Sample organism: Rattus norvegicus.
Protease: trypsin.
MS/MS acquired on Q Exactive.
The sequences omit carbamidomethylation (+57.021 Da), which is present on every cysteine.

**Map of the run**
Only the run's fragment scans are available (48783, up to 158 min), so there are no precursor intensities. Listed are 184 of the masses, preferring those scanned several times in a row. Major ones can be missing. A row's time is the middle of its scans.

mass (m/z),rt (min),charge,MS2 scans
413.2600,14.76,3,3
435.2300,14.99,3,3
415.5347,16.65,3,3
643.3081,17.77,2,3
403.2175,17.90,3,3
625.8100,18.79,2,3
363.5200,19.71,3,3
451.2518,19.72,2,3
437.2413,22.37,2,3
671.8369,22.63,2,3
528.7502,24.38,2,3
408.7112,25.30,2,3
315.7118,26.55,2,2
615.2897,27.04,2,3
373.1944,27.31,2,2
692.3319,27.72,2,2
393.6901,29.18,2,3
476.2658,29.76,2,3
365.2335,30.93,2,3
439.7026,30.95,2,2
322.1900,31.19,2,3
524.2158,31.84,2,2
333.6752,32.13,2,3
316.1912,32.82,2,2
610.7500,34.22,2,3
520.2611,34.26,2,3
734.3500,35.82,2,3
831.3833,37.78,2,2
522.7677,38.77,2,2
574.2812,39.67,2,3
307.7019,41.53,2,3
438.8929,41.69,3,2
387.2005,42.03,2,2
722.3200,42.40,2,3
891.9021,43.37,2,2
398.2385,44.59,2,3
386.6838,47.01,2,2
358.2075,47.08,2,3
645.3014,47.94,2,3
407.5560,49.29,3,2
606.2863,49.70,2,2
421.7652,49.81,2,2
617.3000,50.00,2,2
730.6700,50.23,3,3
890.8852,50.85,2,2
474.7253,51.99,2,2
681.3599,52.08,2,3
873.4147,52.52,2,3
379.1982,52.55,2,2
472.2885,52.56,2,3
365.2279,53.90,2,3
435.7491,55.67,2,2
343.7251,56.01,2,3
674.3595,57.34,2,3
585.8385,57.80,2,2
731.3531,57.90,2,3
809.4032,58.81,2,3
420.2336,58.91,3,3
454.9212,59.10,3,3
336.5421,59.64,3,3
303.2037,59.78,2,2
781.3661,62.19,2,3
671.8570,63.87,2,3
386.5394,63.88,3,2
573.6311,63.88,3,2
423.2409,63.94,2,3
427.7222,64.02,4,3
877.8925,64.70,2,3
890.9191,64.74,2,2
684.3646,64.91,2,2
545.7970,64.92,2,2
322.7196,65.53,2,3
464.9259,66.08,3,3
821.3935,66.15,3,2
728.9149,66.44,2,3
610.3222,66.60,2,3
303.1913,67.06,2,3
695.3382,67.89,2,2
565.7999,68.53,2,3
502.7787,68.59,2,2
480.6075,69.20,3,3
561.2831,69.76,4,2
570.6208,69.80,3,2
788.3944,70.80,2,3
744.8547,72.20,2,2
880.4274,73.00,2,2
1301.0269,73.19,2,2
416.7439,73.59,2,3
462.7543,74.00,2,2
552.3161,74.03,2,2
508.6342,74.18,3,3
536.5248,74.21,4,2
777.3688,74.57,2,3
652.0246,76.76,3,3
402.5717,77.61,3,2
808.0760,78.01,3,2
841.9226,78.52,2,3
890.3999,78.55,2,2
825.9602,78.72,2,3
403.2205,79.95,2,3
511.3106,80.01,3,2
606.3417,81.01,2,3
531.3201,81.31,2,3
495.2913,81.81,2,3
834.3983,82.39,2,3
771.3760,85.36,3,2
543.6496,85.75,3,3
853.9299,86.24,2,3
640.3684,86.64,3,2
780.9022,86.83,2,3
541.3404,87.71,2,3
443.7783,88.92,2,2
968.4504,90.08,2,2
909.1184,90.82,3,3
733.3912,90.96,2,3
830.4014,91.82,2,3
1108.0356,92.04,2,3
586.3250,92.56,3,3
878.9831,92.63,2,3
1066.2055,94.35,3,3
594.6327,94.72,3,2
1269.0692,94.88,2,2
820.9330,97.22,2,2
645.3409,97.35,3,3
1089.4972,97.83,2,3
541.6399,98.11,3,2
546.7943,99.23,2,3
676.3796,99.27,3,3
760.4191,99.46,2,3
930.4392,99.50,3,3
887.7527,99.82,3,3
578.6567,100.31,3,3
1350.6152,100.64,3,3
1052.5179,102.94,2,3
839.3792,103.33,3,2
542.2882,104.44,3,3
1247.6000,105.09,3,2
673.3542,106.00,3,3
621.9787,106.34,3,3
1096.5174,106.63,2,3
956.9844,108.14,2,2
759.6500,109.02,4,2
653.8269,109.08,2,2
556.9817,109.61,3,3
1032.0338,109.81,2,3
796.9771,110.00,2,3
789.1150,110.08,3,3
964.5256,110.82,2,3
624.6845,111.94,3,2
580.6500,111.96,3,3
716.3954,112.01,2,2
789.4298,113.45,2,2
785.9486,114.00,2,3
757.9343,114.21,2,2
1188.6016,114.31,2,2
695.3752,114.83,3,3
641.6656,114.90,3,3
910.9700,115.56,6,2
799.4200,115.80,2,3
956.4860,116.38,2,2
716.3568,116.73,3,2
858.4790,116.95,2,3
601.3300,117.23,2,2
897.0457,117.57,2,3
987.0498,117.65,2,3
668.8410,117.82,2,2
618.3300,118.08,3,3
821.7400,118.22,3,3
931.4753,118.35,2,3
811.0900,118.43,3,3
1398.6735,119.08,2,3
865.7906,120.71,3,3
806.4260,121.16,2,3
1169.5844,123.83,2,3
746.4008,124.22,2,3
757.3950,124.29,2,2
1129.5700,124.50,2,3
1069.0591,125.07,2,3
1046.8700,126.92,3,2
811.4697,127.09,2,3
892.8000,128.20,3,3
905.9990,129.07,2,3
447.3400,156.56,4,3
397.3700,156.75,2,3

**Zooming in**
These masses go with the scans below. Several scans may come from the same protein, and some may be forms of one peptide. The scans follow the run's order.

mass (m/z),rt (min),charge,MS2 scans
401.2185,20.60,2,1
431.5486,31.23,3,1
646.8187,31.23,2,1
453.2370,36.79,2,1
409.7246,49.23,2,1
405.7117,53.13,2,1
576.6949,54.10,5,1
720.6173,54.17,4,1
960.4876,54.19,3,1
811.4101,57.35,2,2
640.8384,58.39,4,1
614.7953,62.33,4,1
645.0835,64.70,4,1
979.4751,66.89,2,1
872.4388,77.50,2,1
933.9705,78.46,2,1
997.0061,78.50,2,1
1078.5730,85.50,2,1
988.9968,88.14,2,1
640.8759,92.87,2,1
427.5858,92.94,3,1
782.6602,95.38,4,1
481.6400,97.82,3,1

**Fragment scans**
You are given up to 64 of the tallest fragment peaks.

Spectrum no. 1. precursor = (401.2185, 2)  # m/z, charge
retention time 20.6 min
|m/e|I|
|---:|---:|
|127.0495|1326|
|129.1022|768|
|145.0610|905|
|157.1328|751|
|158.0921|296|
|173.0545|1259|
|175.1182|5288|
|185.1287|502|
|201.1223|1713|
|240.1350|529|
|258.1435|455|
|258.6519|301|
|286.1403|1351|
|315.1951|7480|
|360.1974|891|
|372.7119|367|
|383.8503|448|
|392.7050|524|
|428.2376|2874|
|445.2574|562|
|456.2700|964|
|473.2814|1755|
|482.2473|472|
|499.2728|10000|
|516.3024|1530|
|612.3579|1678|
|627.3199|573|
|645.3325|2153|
Peptide call: GDIANRR
Match confidence: 0.98
Not ruled out: n/a
From: Spectrin alpha chain, non-erythrocytic 1 (Sptan1, P16086)
Peak assignments: y1 (175.1182); y3 (445.2574); y4 (516.3024); y4^2 (258.6519); y5^2 (315.1951); y6^2 (372.7119); b2 (173.0545); b3 (286.1403); b6 (627.3199); y1-NH3 (158.0921); y3-NH3 (428.2376); y4-NH3 (499.2728); y5-NH3 (612.3579); a2 (145.0610); a3 (258.1435); prec-NH3^2 (392.7050); int IA-CO (157.1328); int IA (185.1287)

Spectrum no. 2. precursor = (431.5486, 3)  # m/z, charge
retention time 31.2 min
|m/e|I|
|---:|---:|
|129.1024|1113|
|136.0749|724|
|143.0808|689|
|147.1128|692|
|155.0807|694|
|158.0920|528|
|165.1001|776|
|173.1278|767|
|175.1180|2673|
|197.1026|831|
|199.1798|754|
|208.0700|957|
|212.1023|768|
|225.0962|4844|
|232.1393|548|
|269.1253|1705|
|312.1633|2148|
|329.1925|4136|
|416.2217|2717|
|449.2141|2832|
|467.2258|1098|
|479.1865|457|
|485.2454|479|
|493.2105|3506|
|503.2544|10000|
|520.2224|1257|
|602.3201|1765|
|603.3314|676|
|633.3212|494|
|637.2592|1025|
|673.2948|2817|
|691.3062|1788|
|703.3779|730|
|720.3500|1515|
Peptide call: SHPGGGPTVSSPGR
Match confidence: 0.99
Not ruled out: n/a
From: Tensin 1 (Tns1, A0A8I6A656)
Peak assignments: y1 (175.1180); y2 (232.1393); y3 (329.1925); y3^2 (165.1001); y4 (416.2217); y5 (503.2544); y6 (602.3201); y7 (703.3779); b2 (225.0962); b6 (493.2105); b8 (691.3062); y1-NH3 (158.0920); y3-NH3 (312.1633); y5-H2O (485.2454); y10-NH3^2 (449.2141); b8-H2O (673.2948); a2 (197.1026); int PG (155.0807); int PGG (212.1023); int PGGG (269.1253); int PGGGPT (467.2258)

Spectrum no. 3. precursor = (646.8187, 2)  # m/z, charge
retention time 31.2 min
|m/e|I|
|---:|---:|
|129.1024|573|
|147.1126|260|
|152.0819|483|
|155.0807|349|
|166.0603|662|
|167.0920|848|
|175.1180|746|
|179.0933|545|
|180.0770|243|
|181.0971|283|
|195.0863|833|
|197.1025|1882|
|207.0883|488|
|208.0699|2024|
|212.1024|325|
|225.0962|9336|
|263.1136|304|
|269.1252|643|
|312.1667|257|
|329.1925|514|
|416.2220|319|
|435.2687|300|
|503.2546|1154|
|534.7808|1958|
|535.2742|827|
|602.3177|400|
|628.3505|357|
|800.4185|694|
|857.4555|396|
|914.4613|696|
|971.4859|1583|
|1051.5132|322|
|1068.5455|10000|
The same neutral mass as scan 2, in a different charge state and at about the same time. Recurring here: scan 2's b2, y1, y3, y4, y5 and y6.
Peptide call: SHPGGGPTVSSPGR
Match confidence: 0.99
Not ruled out: n/a
From: Tensin 1 (Tns1, A0A8I6A656)
Peak assignments: y1 (175.1180); y3 (329.1925); y4 (416.2220); y5 (503.2546); y6 (602.3177); y8 (800.4185); y9 (857.4555); y10 (914.4613); y11 (971.4859); y12 (1068.5455); y12^2 (534.7808); b2 (225.0962); y3-NH3 (312.1667); y12-NH3 (1051.5132); b2-H2O (207.0883); a2 (197.1025); int PG (155.0807); int PGG (212.1024); int PGGG (269.1252)

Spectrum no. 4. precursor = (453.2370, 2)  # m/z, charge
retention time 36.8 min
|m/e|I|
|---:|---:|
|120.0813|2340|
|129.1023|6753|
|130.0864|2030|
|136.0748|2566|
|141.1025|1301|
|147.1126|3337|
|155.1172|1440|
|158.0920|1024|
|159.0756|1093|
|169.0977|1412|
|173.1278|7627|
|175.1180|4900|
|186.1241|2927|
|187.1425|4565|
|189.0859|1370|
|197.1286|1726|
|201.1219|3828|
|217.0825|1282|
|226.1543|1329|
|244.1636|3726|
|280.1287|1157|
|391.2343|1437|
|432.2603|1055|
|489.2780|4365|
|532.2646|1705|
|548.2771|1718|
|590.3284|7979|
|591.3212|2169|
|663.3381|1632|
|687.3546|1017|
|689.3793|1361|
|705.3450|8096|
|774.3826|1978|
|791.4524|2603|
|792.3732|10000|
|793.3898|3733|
Peptide call: LSTDGSLGR
Match confidence: 0.90
Not ruled out: n/a
From: Ras and Rab interactor 1 (Rin1, P97680)
Peak assignments: y1 (175.1180); y4 (432.2603); y5 (489.2780); y7 (705.3450); y8 (792.3732); b2 (201.1219); y1-NH3 (158.0920); y7-H2O (687.3546); y8-H2O (774.3826); a2 (173.1278); int ST (189.0859); int TD (217.0825)

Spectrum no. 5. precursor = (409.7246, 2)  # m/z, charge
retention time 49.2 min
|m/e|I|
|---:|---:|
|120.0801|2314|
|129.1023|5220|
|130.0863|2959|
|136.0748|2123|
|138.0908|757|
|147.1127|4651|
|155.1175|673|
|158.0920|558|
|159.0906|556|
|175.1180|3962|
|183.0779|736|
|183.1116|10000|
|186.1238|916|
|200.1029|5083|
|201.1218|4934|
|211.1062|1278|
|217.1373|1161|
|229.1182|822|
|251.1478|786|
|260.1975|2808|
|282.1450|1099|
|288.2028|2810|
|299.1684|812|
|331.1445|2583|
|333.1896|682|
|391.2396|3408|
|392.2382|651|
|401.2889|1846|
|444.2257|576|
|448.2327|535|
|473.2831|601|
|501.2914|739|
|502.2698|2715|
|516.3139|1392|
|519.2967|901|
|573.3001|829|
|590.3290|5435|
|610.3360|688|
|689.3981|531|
Peptide call: EVAQMLK
Match confidence: 0.99
Not ruled out: n/a
From: Tensin 1 (Tns1, A0A8I6A656)
Peak assignments: y1 (147.1127); y2 (260.1975); y3 (391.2396); y4 (519.2967); y5 (590.3290); y6 (689.3981); b2 (229.1182); y1-H2O (129.1023); y1-NH3 (130.0863); y4-NH3 (502.2698); y5-NH3 (573.3001); b2-H2O (211.1062); b3-H2O (282.1450); a2 (201.1218); int AQM (331.1445); int AQML (444.2257)

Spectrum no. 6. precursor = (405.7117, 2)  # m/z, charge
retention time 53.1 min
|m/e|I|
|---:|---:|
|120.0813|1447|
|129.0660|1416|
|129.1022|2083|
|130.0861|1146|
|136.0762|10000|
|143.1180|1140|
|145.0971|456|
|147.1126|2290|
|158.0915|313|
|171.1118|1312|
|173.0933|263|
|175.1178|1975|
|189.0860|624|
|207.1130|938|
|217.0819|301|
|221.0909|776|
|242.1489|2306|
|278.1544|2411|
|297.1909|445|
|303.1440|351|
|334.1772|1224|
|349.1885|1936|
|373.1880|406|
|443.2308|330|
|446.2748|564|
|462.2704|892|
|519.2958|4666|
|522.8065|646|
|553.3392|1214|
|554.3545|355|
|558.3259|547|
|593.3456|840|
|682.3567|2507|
Peptide call: GAYGLAMK
Match confidence: 0.99
Not ruled out: n/a
From: Tensin 1 (Tns1, A0A8I6A656)
Peak assignments: y1 (147.1126); y2 (278.1544); y3 (349.1885); y4 (462.2704); y5 (519.2958); y6 (682.3567); b2 (129.0660); y1-H2O (129.1022); y1-NH3 (130.0861); int GL-CO (143.1180); int GL (171.1118); int YG (221.0909); int GLA (242.1489); int YGL (334.1772); int GLAM (373.1880); Imm-Y (136.0762)

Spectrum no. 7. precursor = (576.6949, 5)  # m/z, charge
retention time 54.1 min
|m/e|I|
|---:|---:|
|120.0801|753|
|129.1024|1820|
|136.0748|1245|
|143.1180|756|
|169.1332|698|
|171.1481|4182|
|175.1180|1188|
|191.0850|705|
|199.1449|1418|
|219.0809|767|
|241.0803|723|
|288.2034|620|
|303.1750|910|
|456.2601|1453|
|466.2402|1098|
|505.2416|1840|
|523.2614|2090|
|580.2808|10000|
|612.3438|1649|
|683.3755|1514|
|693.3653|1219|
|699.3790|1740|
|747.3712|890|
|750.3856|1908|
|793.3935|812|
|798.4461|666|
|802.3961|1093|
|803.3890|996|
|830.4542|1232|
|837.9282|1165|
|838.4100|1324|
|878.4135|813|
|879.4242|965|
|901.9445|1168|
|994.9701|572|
Peptide call: VVPVHSSHSAPIRPSYSAQEGLGGYQR
Match confidence: 0.90
Not ruled out: n/a
From: Tensin 1 (Tns1, A0A8I6A656)
Peak assignments: y1 (175.1180); y2 (303.1750); y3 (466.2402); y4 (523.2614); y5 (580.2808); y6 (693.3653); y7 (750.3856); y8 (879.4242); b2 (199.1449); a2 (171.1481); Imm-Y (136.0748)

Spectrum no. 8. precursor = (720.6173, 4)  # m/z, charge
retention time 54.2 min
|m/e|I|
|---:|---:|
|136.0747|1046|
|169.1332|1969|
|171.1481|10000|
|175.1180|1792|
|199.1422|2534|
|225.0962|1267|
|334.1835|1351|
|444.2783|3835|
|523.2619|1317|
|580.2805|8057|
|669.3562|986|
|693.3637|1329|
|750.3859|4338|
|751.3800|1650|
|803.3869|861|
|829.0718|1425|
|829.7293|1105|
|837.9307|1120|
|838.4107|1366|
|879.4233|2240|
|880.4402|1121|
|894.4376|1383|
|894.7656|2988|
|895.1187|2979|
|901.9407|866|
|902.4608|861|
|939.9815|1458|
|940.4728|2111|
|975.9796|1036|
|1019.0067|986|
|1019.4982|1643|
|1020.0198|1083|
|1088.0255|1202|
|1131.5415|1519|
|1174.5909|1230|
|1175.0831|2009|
The same neutral mass as scan 7, in a different charge state and at about the same time. The peaks in common include scan 7's b2, y1, y4, y5, y6, y7 and y8.
Peptide call: VVPVHSSHSAPIRPSYSAQEGLGGYQR
Match confidence: 0.90
Not ruled out: n/a
From: Tensin 1 (Tns1, A0A8I6A656)
Peak assignments: y1 (175.1180); y4 (523.2619); y5 (580.2805); y6 (693.3637); y7 (750.3859); y8 (879.4233); y17^2 (939.9815); y19^2 (1019.0067); y22^2 (1174.5909); y23^3 (829.0718); y25^3 (894.4376); b2 (199.1422); b26^3 (902.4608); a2 (171.1481); int HS (225.0962); int PVH (334.1835); Imm-Y (136.0747); y25^3 M+1 (894.7656); y22^2 M+1 (1175.0831)

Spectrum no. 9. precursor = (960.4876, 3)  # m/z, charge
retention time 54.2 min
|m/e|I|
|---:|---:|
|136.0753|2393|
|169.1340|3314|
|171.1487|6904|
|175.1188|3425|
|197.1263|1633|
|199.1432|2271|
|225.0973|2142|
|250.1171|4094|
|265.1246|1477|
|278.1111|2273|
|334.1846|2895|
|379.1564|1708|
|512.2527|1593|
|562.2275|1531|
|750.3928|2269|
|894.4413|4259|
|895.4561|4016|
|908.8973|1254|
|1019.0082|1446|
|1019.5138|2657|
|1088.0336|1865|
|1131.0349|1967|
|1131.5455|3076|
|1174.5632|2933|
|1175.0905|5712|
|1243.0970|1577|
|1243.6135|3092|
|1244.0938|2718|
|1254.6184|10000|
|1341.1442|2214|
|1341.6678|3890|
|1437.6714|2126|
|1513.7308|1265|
The same neutral mass as scan 8, at another charge and at about the same time. Shared peaks include that scan's b2, y1, y7, y19^2 and y25^3.
Peptide call: VVPVHSSHSAPIRPSYSAQEGLGGYQR
Match confidence: 0.90
Not ruled out: n/a
From: Tensin 1 (Tns1, A0A8I6A656)
Peak assignments: y1 (175.1188); y7 (750.3928); y19^2 (1019.0082); y21^2 (1131.0349); y22^2 (1174.5632); y23^2 (1243.0970); y25^2 (1341.1442); y25^3 (894.4413); b2 (199.1432); a2 (171.1487); int GGY (278.1111); int PVH (334.1846); Imm-Y (136.0753); y19^2 M+1 (1019.5138); y21^2 M+1 (1131.5455)

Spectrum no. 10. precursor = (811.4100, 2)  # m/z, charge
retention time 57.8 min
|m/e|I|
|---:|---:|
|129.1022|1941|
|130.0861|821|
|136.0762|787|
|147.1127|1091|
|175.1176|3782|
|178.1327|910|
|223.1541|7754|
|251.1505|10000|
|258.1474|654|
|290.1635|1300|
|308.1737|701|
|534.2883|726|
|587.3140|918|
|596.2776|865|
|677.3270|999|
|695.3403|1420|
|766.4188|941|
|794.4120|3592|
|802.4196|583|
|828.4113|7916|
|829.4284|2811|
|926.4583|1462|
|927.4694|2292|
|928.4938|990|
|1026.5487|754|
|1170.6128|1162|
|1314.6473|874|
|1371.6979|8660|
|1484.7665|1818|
Peptide call: HLGGSGSVVPGSPSLDR
Match confidence: 0.90
Not ruled out: n/a
From: Tensin 1 (Tns1, A0A8I6A656)
Peak assignments: y1 (175.1176); y5 (587.3140); y8 (828.4113); y10 (1026.5487); y12 (1170.6128); y14 (1314.6473); y15 (1371.6979); y16 (1484.7665); b2 (251.1505); b3 (308.1737); b7 (596.2776); b8 (695.3403); b9 (794.4120); b3-H2O (290.1635); b8-H2O (677.3270); a2 (223.1541); a9 (766.4188); prec-H2O^2 (802.4196)

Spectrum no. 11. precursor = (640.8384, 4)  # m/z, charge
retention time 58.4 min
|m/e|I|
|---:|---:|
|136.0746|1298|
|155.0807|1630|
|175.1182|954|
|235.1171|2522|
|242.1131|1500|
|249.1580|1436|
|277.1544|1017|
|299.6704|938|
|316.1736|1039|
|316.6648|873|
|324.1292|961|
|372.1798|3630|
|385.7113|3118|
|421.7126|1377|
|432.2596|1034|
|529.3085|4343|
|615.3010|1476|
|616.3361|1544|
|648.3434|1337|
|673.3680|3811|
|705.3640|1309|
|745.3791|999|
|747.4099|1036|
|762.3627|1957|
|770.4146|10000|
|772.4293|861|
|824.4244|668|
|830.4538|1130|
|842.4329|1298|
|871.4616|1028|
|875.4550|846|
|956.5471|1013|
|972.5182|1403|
Peptide call: HPVGSHQVPGLHSGVVTTPGSPSLGR
Match confidence: 0.99
Not ruled out: n/a
From: Tensin 1 (Tns1, A0A8I6A656)
Peak assignments: y1 (175.1182); y4 (432.2596); y5 (529.3085); y6 (616.3361); y7 (673.3680); y8 (770.4146); y8^2 (385.7113); y9 (871.4616); y10 (972.5182); b2 (235.1171); b6 (615.3010); b7^2 (372.1798); b8 (842.4329); b8^2 (421.7126); b15^2 (745.3791); y6-H2O^2 (299.6704); b3-H2O (316.1736); b8-H2O (824.4244); int PG (155.0807); int PGS (242.1131)

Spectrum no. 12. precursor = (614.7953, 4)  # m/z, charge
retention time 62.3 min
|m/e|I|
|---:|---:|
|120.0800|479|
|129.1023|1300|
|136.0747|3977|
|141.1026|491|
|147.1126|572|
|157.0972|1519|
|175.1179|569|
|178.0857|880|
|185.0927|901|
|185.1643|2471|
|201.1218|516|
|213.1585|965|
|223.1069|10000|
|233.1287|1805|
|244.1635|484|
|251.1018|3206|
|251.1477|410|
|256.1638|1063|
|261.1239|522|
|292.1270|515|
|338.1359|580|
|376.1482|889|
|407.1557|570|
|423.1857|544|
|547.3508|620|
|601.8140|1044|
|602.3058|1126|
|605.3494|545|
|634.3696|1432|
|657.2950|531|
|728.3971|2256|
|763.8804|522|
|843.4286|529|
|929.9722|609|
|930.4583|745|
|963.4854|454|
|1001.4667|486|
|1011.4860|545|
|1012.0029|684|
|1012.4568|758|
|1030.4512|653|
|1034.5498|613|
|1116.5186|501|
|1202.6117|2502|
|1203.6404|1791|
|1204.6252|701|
Peptide call: SYSPYDYQLHPAASNQSFRPK
Match confidence: 0.99
Not ruled out: n/a
From: Tensin 1 (Tns1, A0A8I6A656)
Peak assignments: y1 (147.1126); y2 (244.1635); y5 (634.3696); y8 (963.4854); y9 (1034.5498); y11 (1202.6117); y11^2 (601.8140); y16^2 (929.9722); y17^2 (1011.4860); b2 (251.1018); b3 (338.1359); y1-H2O (129.1023); a2 (223.1069); int SP-CO (157.0972); int SP (185.0927); int PY-CO (233.1287); int LH (251.1477); int PY (261.1239); int YQ (292.1270); int PYD (376.1482); int DYQ (407.1557); Imm-F (120.0800); Imm-Y (136.0747)

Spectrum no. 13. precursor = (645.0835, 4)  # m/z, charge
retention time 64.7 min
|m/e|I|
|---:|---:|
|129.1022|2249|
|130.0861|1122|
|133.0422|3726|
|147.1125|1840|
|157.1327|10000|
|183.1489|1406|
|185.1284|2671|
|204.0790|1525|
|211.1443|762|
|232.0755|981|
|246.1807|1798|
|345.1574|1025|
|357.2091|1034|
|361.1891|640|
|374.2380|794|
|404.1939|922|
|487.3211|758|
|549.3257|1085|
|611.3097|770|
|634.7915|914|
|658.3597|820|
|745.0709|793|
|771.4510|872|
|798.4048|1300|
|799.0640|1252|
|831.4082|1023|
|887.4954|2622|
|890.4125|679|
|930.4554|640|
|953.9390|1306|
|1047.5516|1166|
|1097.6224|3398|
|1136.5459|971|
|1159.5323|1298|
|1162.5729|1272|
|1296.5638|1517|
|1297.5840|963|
Peptide call: ALCAEADRLQQSHPLSANQIQVK
Match confidence: 0.90
Not ruled out: n/a
From: Spectrin alpha chain, non-erythrocytic 1 (Sptan1, P16086)
Peak assignments: y1 (147.1125); y2 (246.1807); y3 (374.2380); y4 (487.3211); y8 (887.4954); y10 (1097.6224); y10^2 (549.3257); y20^3 (745.0709); y21^3 (798.4048); b2 (185.1284); b3 (345.1574); y1-H2O (129.1022); y1-NH3 (130.0861); y3-NH3 (357.2091); a2 (157.1327); int PL-CO (183.1489); int CA-CO (204.0790); int PL (211.1443); int CA (232.0755); int PLSANQ (611.3097); Imm-C(cam) (133.0422)

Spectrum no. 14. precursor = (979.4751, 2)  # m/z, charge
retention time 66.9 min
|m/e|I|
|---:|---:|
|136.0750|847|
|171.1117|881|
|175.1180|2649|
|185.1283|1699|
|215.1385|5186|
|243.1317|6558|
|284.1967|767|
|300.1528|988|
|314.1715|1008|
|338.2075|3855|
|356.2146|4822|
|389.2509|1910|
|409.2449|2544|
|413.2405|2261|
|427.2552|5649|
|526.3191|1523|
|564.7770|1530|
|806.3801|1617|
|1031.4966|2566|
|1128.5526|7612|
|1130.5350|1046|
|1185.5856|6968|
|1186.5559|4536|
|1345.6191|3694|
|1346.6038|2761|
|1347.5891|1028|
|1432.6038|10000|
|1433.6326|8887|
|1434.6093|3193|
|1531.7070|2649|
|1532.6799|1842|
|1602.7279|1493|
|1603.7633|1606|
Peptide call: EIIAVSCGPPQCQETIR
Match confidence: 0.99
Not ruled out: n/a
From: Electron transfer flavoprotein subunit beta (Etfb, Q68FU3)
Peak assignments: y1 (175.1180); y3 (389.2509); y6 (806.3801); y8 (1031.4966); y9 (1128.5526); y9^2 (564.7770); y10 (1185.5856); y11 (1345.6191); y12 (1432.6038); y13 (1531.7070); y14 (1602.7279); b2 (243.1317); b3 (356.2146); b4 (427.2552); b5 (526.3191); b3-H2O (338.2075); b4-H2O (409.2449); a2 (215.1385); int AV (171.1117); int IA (185.1283); int IAV (284.1967)

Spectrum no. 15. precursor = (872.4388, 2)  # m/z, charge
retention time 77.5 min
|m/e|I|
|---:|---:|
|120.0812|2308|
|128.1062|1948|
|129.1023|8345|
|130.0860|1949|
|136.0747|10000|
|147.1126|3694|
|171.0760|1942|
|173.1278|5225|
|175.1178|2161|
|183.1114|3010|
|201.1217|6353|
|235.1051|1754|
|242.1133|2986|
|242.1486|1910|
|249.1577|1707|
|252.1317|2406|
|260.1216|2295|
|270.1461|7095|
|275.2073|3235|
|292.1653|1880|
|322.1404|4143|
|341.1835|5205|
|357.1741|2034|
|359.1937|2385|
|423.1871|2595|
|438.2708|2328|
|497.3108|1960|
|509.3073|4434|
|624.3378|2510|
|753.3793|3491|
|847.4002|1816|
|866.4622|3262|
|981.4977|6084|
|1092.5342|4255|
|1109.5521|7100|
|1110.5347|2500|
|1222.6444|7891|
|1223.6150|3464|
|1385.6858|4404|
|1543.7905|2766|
Peptide call: VTSAYLQDIEDAYKK
Match confidence: 0.99
Not ruled out: n/a
From: NADH dehydrogenase [ubiquinone] 1 alpha subcomplex subunit 10, mitochondrial (Ndufa10, Q561S0)
Peak assignments: y1 (147.1126); y2 (275.2073); y3 (438.2708); y4 (509.3073); y5 (624.3378); y6 (753.3793); y7 (866.4622); y8 (981.4977); y9 (1109.5521); y10 (1222.6444); y11 (1385.6858); y13 (1543.7905); b2 (201.1217); b4 (359.1937); y1-H2O (129.1023); y1-NH3 (130.0860); y9-NH3 (1092.5342); b2-H2O (183.1114); b3-H2O (270.1461); b4-H2O (341.1835); a2 (173.1278); int LQ (242.1486); int YK (292.1653); int SAY (322.1404); int TSAY (423.1871); Imm-Y (136.0747)

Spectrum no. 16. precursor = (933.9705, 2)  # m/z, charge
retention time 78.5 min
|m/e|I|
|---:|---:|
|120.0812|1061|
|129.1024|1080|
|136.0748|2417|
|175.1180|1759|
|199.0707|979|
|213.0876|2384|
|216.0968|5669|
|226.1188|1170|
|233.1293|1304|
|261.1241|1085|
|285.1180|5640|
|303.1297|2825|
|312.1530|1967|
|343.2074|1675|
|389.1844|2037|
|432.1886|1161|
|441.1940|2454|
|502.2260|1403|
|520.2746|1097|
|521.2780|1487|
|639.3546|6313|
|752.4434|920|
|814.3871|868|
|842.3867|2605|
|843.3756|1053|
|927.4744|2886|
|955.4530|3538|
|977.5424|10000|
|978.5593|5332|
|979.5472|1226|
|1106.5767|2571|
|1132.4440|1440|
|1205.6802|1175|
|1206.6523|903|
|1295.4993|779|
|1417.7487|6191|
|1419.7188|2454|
Peptide call: SQSFPDVEPQLPQAPAR
Match confidence: 0.99
Not ruled out: n/a
From: Tensin 1 (Tns1, A0A8I6A656)
Peak assignments: y1 (175.1180); y3 (343.2074); y6 (639.3546); y7 (752.4434); y9 (977.5424); y10 (1106.5767); y11 (1205.6802); y13 (1417.7487); b2 (216.0968); b3 (303.1297); b2-NH3 (199.0707); b3-H2O (285.1180); b4-H2O (432.1886); int PD (213.0876); int PQ (226.1188); int PDV (312.1530); int PDVE (441.1940); Imm-F (120.0812)

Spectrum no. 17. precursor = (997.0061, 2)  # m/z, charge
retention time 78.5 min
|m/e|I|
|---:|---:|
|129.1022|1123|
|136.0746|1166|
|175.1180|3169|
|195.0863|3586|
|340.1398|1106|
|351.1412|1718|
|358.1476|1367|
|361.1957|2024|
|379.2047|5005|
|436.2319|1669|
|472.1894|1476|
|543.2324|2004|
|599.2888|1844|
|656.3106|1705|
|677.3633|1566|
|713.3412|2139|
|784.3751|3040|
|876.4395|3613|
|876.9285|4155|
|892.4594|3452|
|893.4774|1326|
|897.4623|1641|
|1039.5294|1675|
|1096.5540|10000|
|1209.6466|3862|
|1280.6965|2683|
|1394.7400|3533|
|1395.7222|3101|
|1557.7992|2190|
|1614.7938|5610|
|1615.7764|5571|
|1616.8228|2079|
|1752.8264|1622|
Peptide call: LQHGYNAIGFSQGGQFLR
Match confidence: 0.99
Not ruled out: n/a
From: Palmitoyl-protein thioesterase 1 (Ppt1, P45479)
Peak assignments: y1 (175.1180); y6 (677.3633); y8 (892.4594); y9 (1039.5294); y10 (1096.5540); y11 (1209.6466); y12 (1280.6965); y13 (1394.7400); y14 (1557.7992); y15 (1614.7938); y16^2 (876.4395); b3 (379.2047); b4 (436.2319); b5 (599.2888); b6 (713.3412); b7 (784.3751); b8 (897.4623); b3-H2O (361.1957); int HG (195.0863); Imm-Y (136.0746)

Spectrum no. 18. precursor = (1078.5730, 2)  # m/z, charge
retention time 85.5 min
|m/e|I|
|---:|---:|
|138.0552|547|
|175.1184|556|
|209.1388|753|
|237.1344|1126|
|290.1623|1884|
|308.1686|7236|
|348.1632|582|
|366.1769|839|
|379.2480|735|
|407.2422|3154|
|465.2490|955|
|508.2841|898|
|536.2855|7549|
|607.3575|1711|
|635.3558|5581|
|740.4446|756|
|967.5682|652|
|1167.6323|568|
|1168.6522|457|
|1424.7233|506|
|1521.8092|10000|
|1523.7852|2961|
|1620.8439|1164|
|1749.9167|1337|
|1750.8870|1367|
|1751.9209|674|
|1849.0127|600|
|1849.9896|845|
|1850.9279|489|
Peptide call: GIHVEVPGAEAENLGPLQVAR
Match confidence: 0.90
Not ruled out: n/a
From: Electron transfer flavoprotein subunit beta (Etfb, Q68FU3)
Peak assignments: y1 (175.1184); y7 (740.4446); y9 (967.5682); y11 (1167.6323); y14 (1424.7233); y15 (1521.8092); y16 (1620.8439); y17 (1749.9167); y18 (1849.0127); b3 (308.1686); b4 (407.2422); b5 (536.2855); b6 (635.3558); b3-H2O (290.1623); a4 (379.2480); a6 (607.3575); int HV-CO (209.1388); int HV (237.1344); int HVE (366.1769); int HVEV (465.2490)

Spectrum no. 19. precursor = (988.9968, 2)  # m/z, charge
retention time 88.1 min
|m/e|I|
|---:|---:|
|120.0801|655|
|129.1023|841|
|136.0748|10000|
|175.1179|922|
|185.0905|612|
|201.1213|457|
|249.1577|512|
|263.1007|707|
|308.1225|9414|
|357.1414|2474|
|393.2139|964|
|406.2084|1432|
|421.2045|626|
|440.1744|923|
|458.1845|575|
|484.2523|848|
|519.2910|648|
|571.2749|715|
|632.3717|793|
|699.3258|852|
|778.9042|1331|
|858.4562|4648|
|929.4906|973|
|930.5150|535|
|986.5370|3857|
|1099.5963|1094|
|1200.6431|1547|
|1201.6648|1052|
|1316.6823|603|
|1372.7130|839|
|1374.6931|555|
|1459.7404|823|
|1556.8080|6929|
Peptide call: SGYIPSGDTLGAPELLSSGR
Match confidence: 0.99
Not ruled out: n/a
From: Tensin 1 (Tns1, A0A8I6A656)
Peak assignments: y1 (175.1179); y4 (406.2084); y5 (519.2910); y6 (632.3717); y8 (858.4562); y9 (929.4906); y10 (986.5370); y11 (1099.5963); y12 (1200.6431); y14 (1372.7130); y15 (1459.7404); y16 (1556.8080); y16^2 (778.9042); b3 (308.1225); b4 (421.2045); a4 (393.2139); int PS (185.0905); int LS (201.1213); int PSGD (357.1414); int PSGDT (458.1845); int PSGDTL (571.2749); Imm-Y (136.0748)

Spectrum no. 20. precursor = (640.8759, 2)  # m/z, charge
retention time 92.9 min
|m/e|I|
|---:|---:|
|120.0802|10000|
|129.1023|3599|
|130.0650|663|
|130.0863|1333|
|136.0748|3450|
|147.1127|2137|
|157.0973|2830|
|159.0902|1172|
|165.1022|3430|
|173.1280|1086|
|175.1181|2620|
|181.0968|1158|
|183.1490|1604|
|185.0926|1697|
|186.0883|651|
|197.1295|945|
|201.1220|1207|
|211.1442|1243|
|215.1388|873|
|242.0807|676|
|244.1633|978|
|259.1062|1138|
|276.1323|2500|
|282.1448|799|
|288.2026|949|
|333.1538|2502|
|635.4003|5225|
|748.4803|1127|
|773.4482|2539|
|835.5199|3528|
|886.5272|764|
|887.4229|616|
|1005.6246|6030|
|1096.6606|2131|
Peptide call: FQGLSLPIHLR
Match confidence: 0.99
Not ruled out: n/a
From: Mitochondrial ribosomal protein L39 (Mrpl39, A0A8I6A9P7)
Peak assignments: y1 (175.1181); y2 (288.2026); y5 (635.4003); y6 (748.4803); y7 (835.5199); y9 (1005.6246); b2 (276.1323); b3 (333.1538); b2-NH3 (259.1062); int LS-CO (173.1280); int LP-CO (183.1490); int QG (186.0883); int LS (201.1220); int LP (211.1442); Imm-F (120.0802)

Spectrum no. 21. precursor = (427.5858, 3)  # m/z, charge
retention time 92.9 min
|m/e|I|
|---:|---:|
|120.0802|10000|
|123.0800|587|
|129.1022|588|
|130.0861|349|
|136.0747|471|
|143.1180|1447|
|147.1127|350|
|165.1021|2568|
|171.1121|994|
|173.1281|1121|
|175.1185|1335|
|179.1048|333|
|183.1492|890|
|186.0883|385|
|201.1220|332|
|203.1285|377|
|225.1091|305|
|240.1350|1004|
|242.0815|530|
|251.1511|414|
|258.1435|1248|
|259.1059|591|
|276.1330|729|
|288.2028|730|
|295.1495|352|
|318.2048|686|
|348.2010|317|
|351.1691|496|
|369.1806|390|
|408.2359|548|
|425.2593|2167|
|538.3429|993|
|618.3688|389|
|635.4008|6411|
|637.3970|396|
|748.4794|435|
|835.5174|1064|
Same neutral mass as scan 20, in a different charge state and at about the same time. Shared peaks include scan 20's b2, y1, y2, y5, y6 and y7.
Peptide call: FQGLSLPIHLR
Match confidence: 0.99
Not ruled out: n/a
From: Mitochondrial ribosomal protein L39 (Mrpl39, A0A8I6A9P7)
Peak assignments: y1 (175.1185); y2 (288.2028); y3 (425.2593); y4 (538.3429); y5 (635.4008); y5^2 (318.2048); y6 (748.4794); y7 (835.5174); b2 (276.1330); y3-NH3 (408.2359); y5-NH3 (618.3688); b2-NH3 (259.1059); int GL-CO (143.1180); int GL (171.1121); int LS-CO (173.1281); int QG (186.0883); int LS (201.1220); int GLS-H2O (240.1350); int IH (251.1511); int GLS (258.1435); int PIH (348.2010); Imm-F (120.0802)

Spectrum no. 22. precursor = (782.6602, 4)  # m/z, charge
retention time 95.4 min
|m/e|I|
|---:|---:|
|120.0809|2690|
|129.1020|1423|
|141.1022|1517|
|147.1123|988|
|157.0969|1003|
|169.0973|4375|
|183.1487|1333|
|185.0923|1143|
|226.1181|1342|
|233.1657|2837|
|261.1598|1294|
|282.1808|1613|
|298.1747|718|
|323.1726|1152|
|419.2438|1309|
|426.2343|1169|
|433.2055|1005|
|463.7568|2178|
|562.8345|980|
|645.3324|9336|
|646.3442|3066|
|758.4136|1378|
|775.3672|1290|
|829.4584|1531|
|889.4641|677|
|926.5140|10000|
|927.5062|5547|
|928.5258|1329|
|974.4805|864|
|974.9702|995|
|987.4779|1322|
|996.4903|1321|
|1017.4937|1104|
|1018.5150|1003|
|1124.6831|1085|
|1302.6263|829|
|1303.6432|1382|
Peptide call: SPLQSLACSKPSPHLSAETPIPALPEFPR
Match confidence: 0.90
Not ruled out: n/a
From: Tensin 1 (Tns1, A0A8I6A656)
Peak assignments: y3 (419.2438); y5 (645.3324); y5^2 (323.1726); y6 (758.4136); y7 (829.4584); y8 (926.5140); y8^2 (463.7568); b2 (185.0923); b3 (298.1747); b4 (426.2343); b19^2 (996.4903); y17-H2O^2 (927.5062); b19-H2O^2 (987.4779); a2 (157.0969); int PA-CO (141.1022); int PA (169.0973); int IPA (282.1808); Imm-F (120.0809)

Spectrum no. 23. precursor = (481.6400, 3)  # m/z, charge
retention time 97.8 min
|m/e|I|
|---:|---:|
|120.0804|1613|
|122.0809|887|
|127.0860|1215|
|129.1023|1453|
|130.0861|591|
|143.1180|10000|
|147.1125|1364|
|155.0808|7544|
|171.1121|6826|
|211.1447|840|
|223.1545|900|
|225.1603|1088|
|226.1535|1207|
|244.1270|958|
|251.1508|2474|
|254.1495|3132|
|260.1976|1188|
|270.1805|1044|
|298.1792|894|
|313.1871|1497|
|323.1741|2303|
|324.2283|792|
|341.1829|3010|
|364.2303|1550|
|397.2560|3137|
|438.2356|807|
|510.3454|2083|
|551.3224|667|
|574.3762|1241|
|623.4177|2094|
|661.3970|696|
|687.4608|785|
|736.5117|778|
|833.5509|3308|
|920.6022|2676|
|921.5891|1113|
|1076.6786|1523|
Peptide call: GIVPGVSPLLLHIK
Match confidence: 0.99
Not ruled out: n/a
From: Inactive phospholipase C-like protein 1 (Plcl1, Q62688)
Peak assignments: y1 (147.1125); y2 (260.1976); y3 (397.2560); y4 (510.3454); y5 (623.4177); y6 (736.5117); y7 (833.5509); y8 (920.6022); y10 (1076.6786); b2 (171.1121); b3 (270.1805); y1-H2O (129.1023); y1-NH3 (130.0861); a2 (143.1180); int PG-CO (127.0860); int PG (155.0808); int PL (211.1447); int LH-CO (223.1545); int GVS (244.1270); int LH (251.1508); int VPG (254.1495); int PLL (324.2283); int PGVS (341.1829); int LLH (364.2303); int PGVSP (438.2356)

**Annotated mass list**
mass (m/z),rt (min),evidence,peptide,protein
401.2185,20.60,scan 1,GDIANRR,Sptan1
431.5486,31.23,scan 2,SHPGGGPTVSSPGR,Tns1
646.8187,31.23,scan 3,SHPGGGPTVSSPGR,Tns1
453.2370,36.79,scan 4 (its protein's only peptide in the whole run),LSTDGSLGR,Rin1 (rests on one peptide)
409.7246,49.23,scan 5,EVAQMLK,Tns1
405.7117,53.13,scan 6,GAYGLAMK,Tns1
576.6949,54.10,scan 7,VVPVHSSHSAPIRPSYSAQEGLGGYQR,Tns1
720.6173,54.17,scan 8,VVPVHSSHSAPIRPSYSAQEGLGGYQR,Tns1
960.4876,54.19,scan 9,VVPVHSSHSAPIRPSYSAQEGLGGYQR,Tns1
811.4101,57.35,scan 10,HLGGSGSVVPGSPSLDR,Tns1
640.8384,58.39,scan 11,HPVGSHQVPGLHSGVVTTPGSPSLGR,Tns1
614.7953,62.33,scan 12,SYSPYDYQLHPAASNQSFRPK,Tns1
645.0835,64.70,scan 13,ALCAEADRLQQSHPLSANQIQVK,Sptan1
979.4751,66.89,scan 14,EIIAVSCGPPQCQETIR,Etfb
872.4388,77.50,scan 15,VTSAYLQDIEDAYKK,Ndufa10
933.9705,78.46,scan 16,SQSFPDVEPQLPQAPAR,Tns1
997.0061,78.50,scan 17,LQHGYNAIGFSQGGQFLR,Ppt1
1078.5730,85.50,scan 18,GIHVEVPGAEAENLGPLQVAR,Etfb
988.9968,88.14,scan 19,SGYIPSGDTLGAPELLSSGR,Tns1
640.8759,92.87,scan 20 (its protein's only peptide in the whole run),FQGLSLPIHLR,Mrpl39 (rests on one peptide)
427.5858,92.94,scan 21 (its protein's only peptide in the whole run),FQGLSLPIHLR,Mrpl39 (rests on one peptide)
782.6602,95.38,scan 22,SPLQSLACSKPSPHLSAETPIPALPEFPR,Tns1
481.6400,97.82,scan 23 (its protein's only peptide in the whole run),GIVPGVSPLLLHIK,Plcl1 (rests on one peptide)

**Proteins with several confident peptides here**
- Scans 1 and 13: 2 peptides of Spectrin alpha chain, non-erythrocytic 1 (Sptan1, P16086). These scans cover residues 313-335 and 1520-1526 of its 2472 residues.
- Scans 2, 3, 5, 6, 7, 8, 9, 10, 11, 12, 16, 19 and 22: 10 peptides of Tensin 1 (Tns1, A0A8I6A656). These scans cover residues 215-221, 638-651, 740-766, 792-808, 855-883, 949-989, 1429-1454, 1483-1499 and 1676-1683 of its 1916 residues.
- Scans 14 and 18: 2 peptides of Electron transfer flavoprotein subunit beta (Etfb, Q68FU3). These scans cover residues 60-76 and 86-106 of its 255 residues.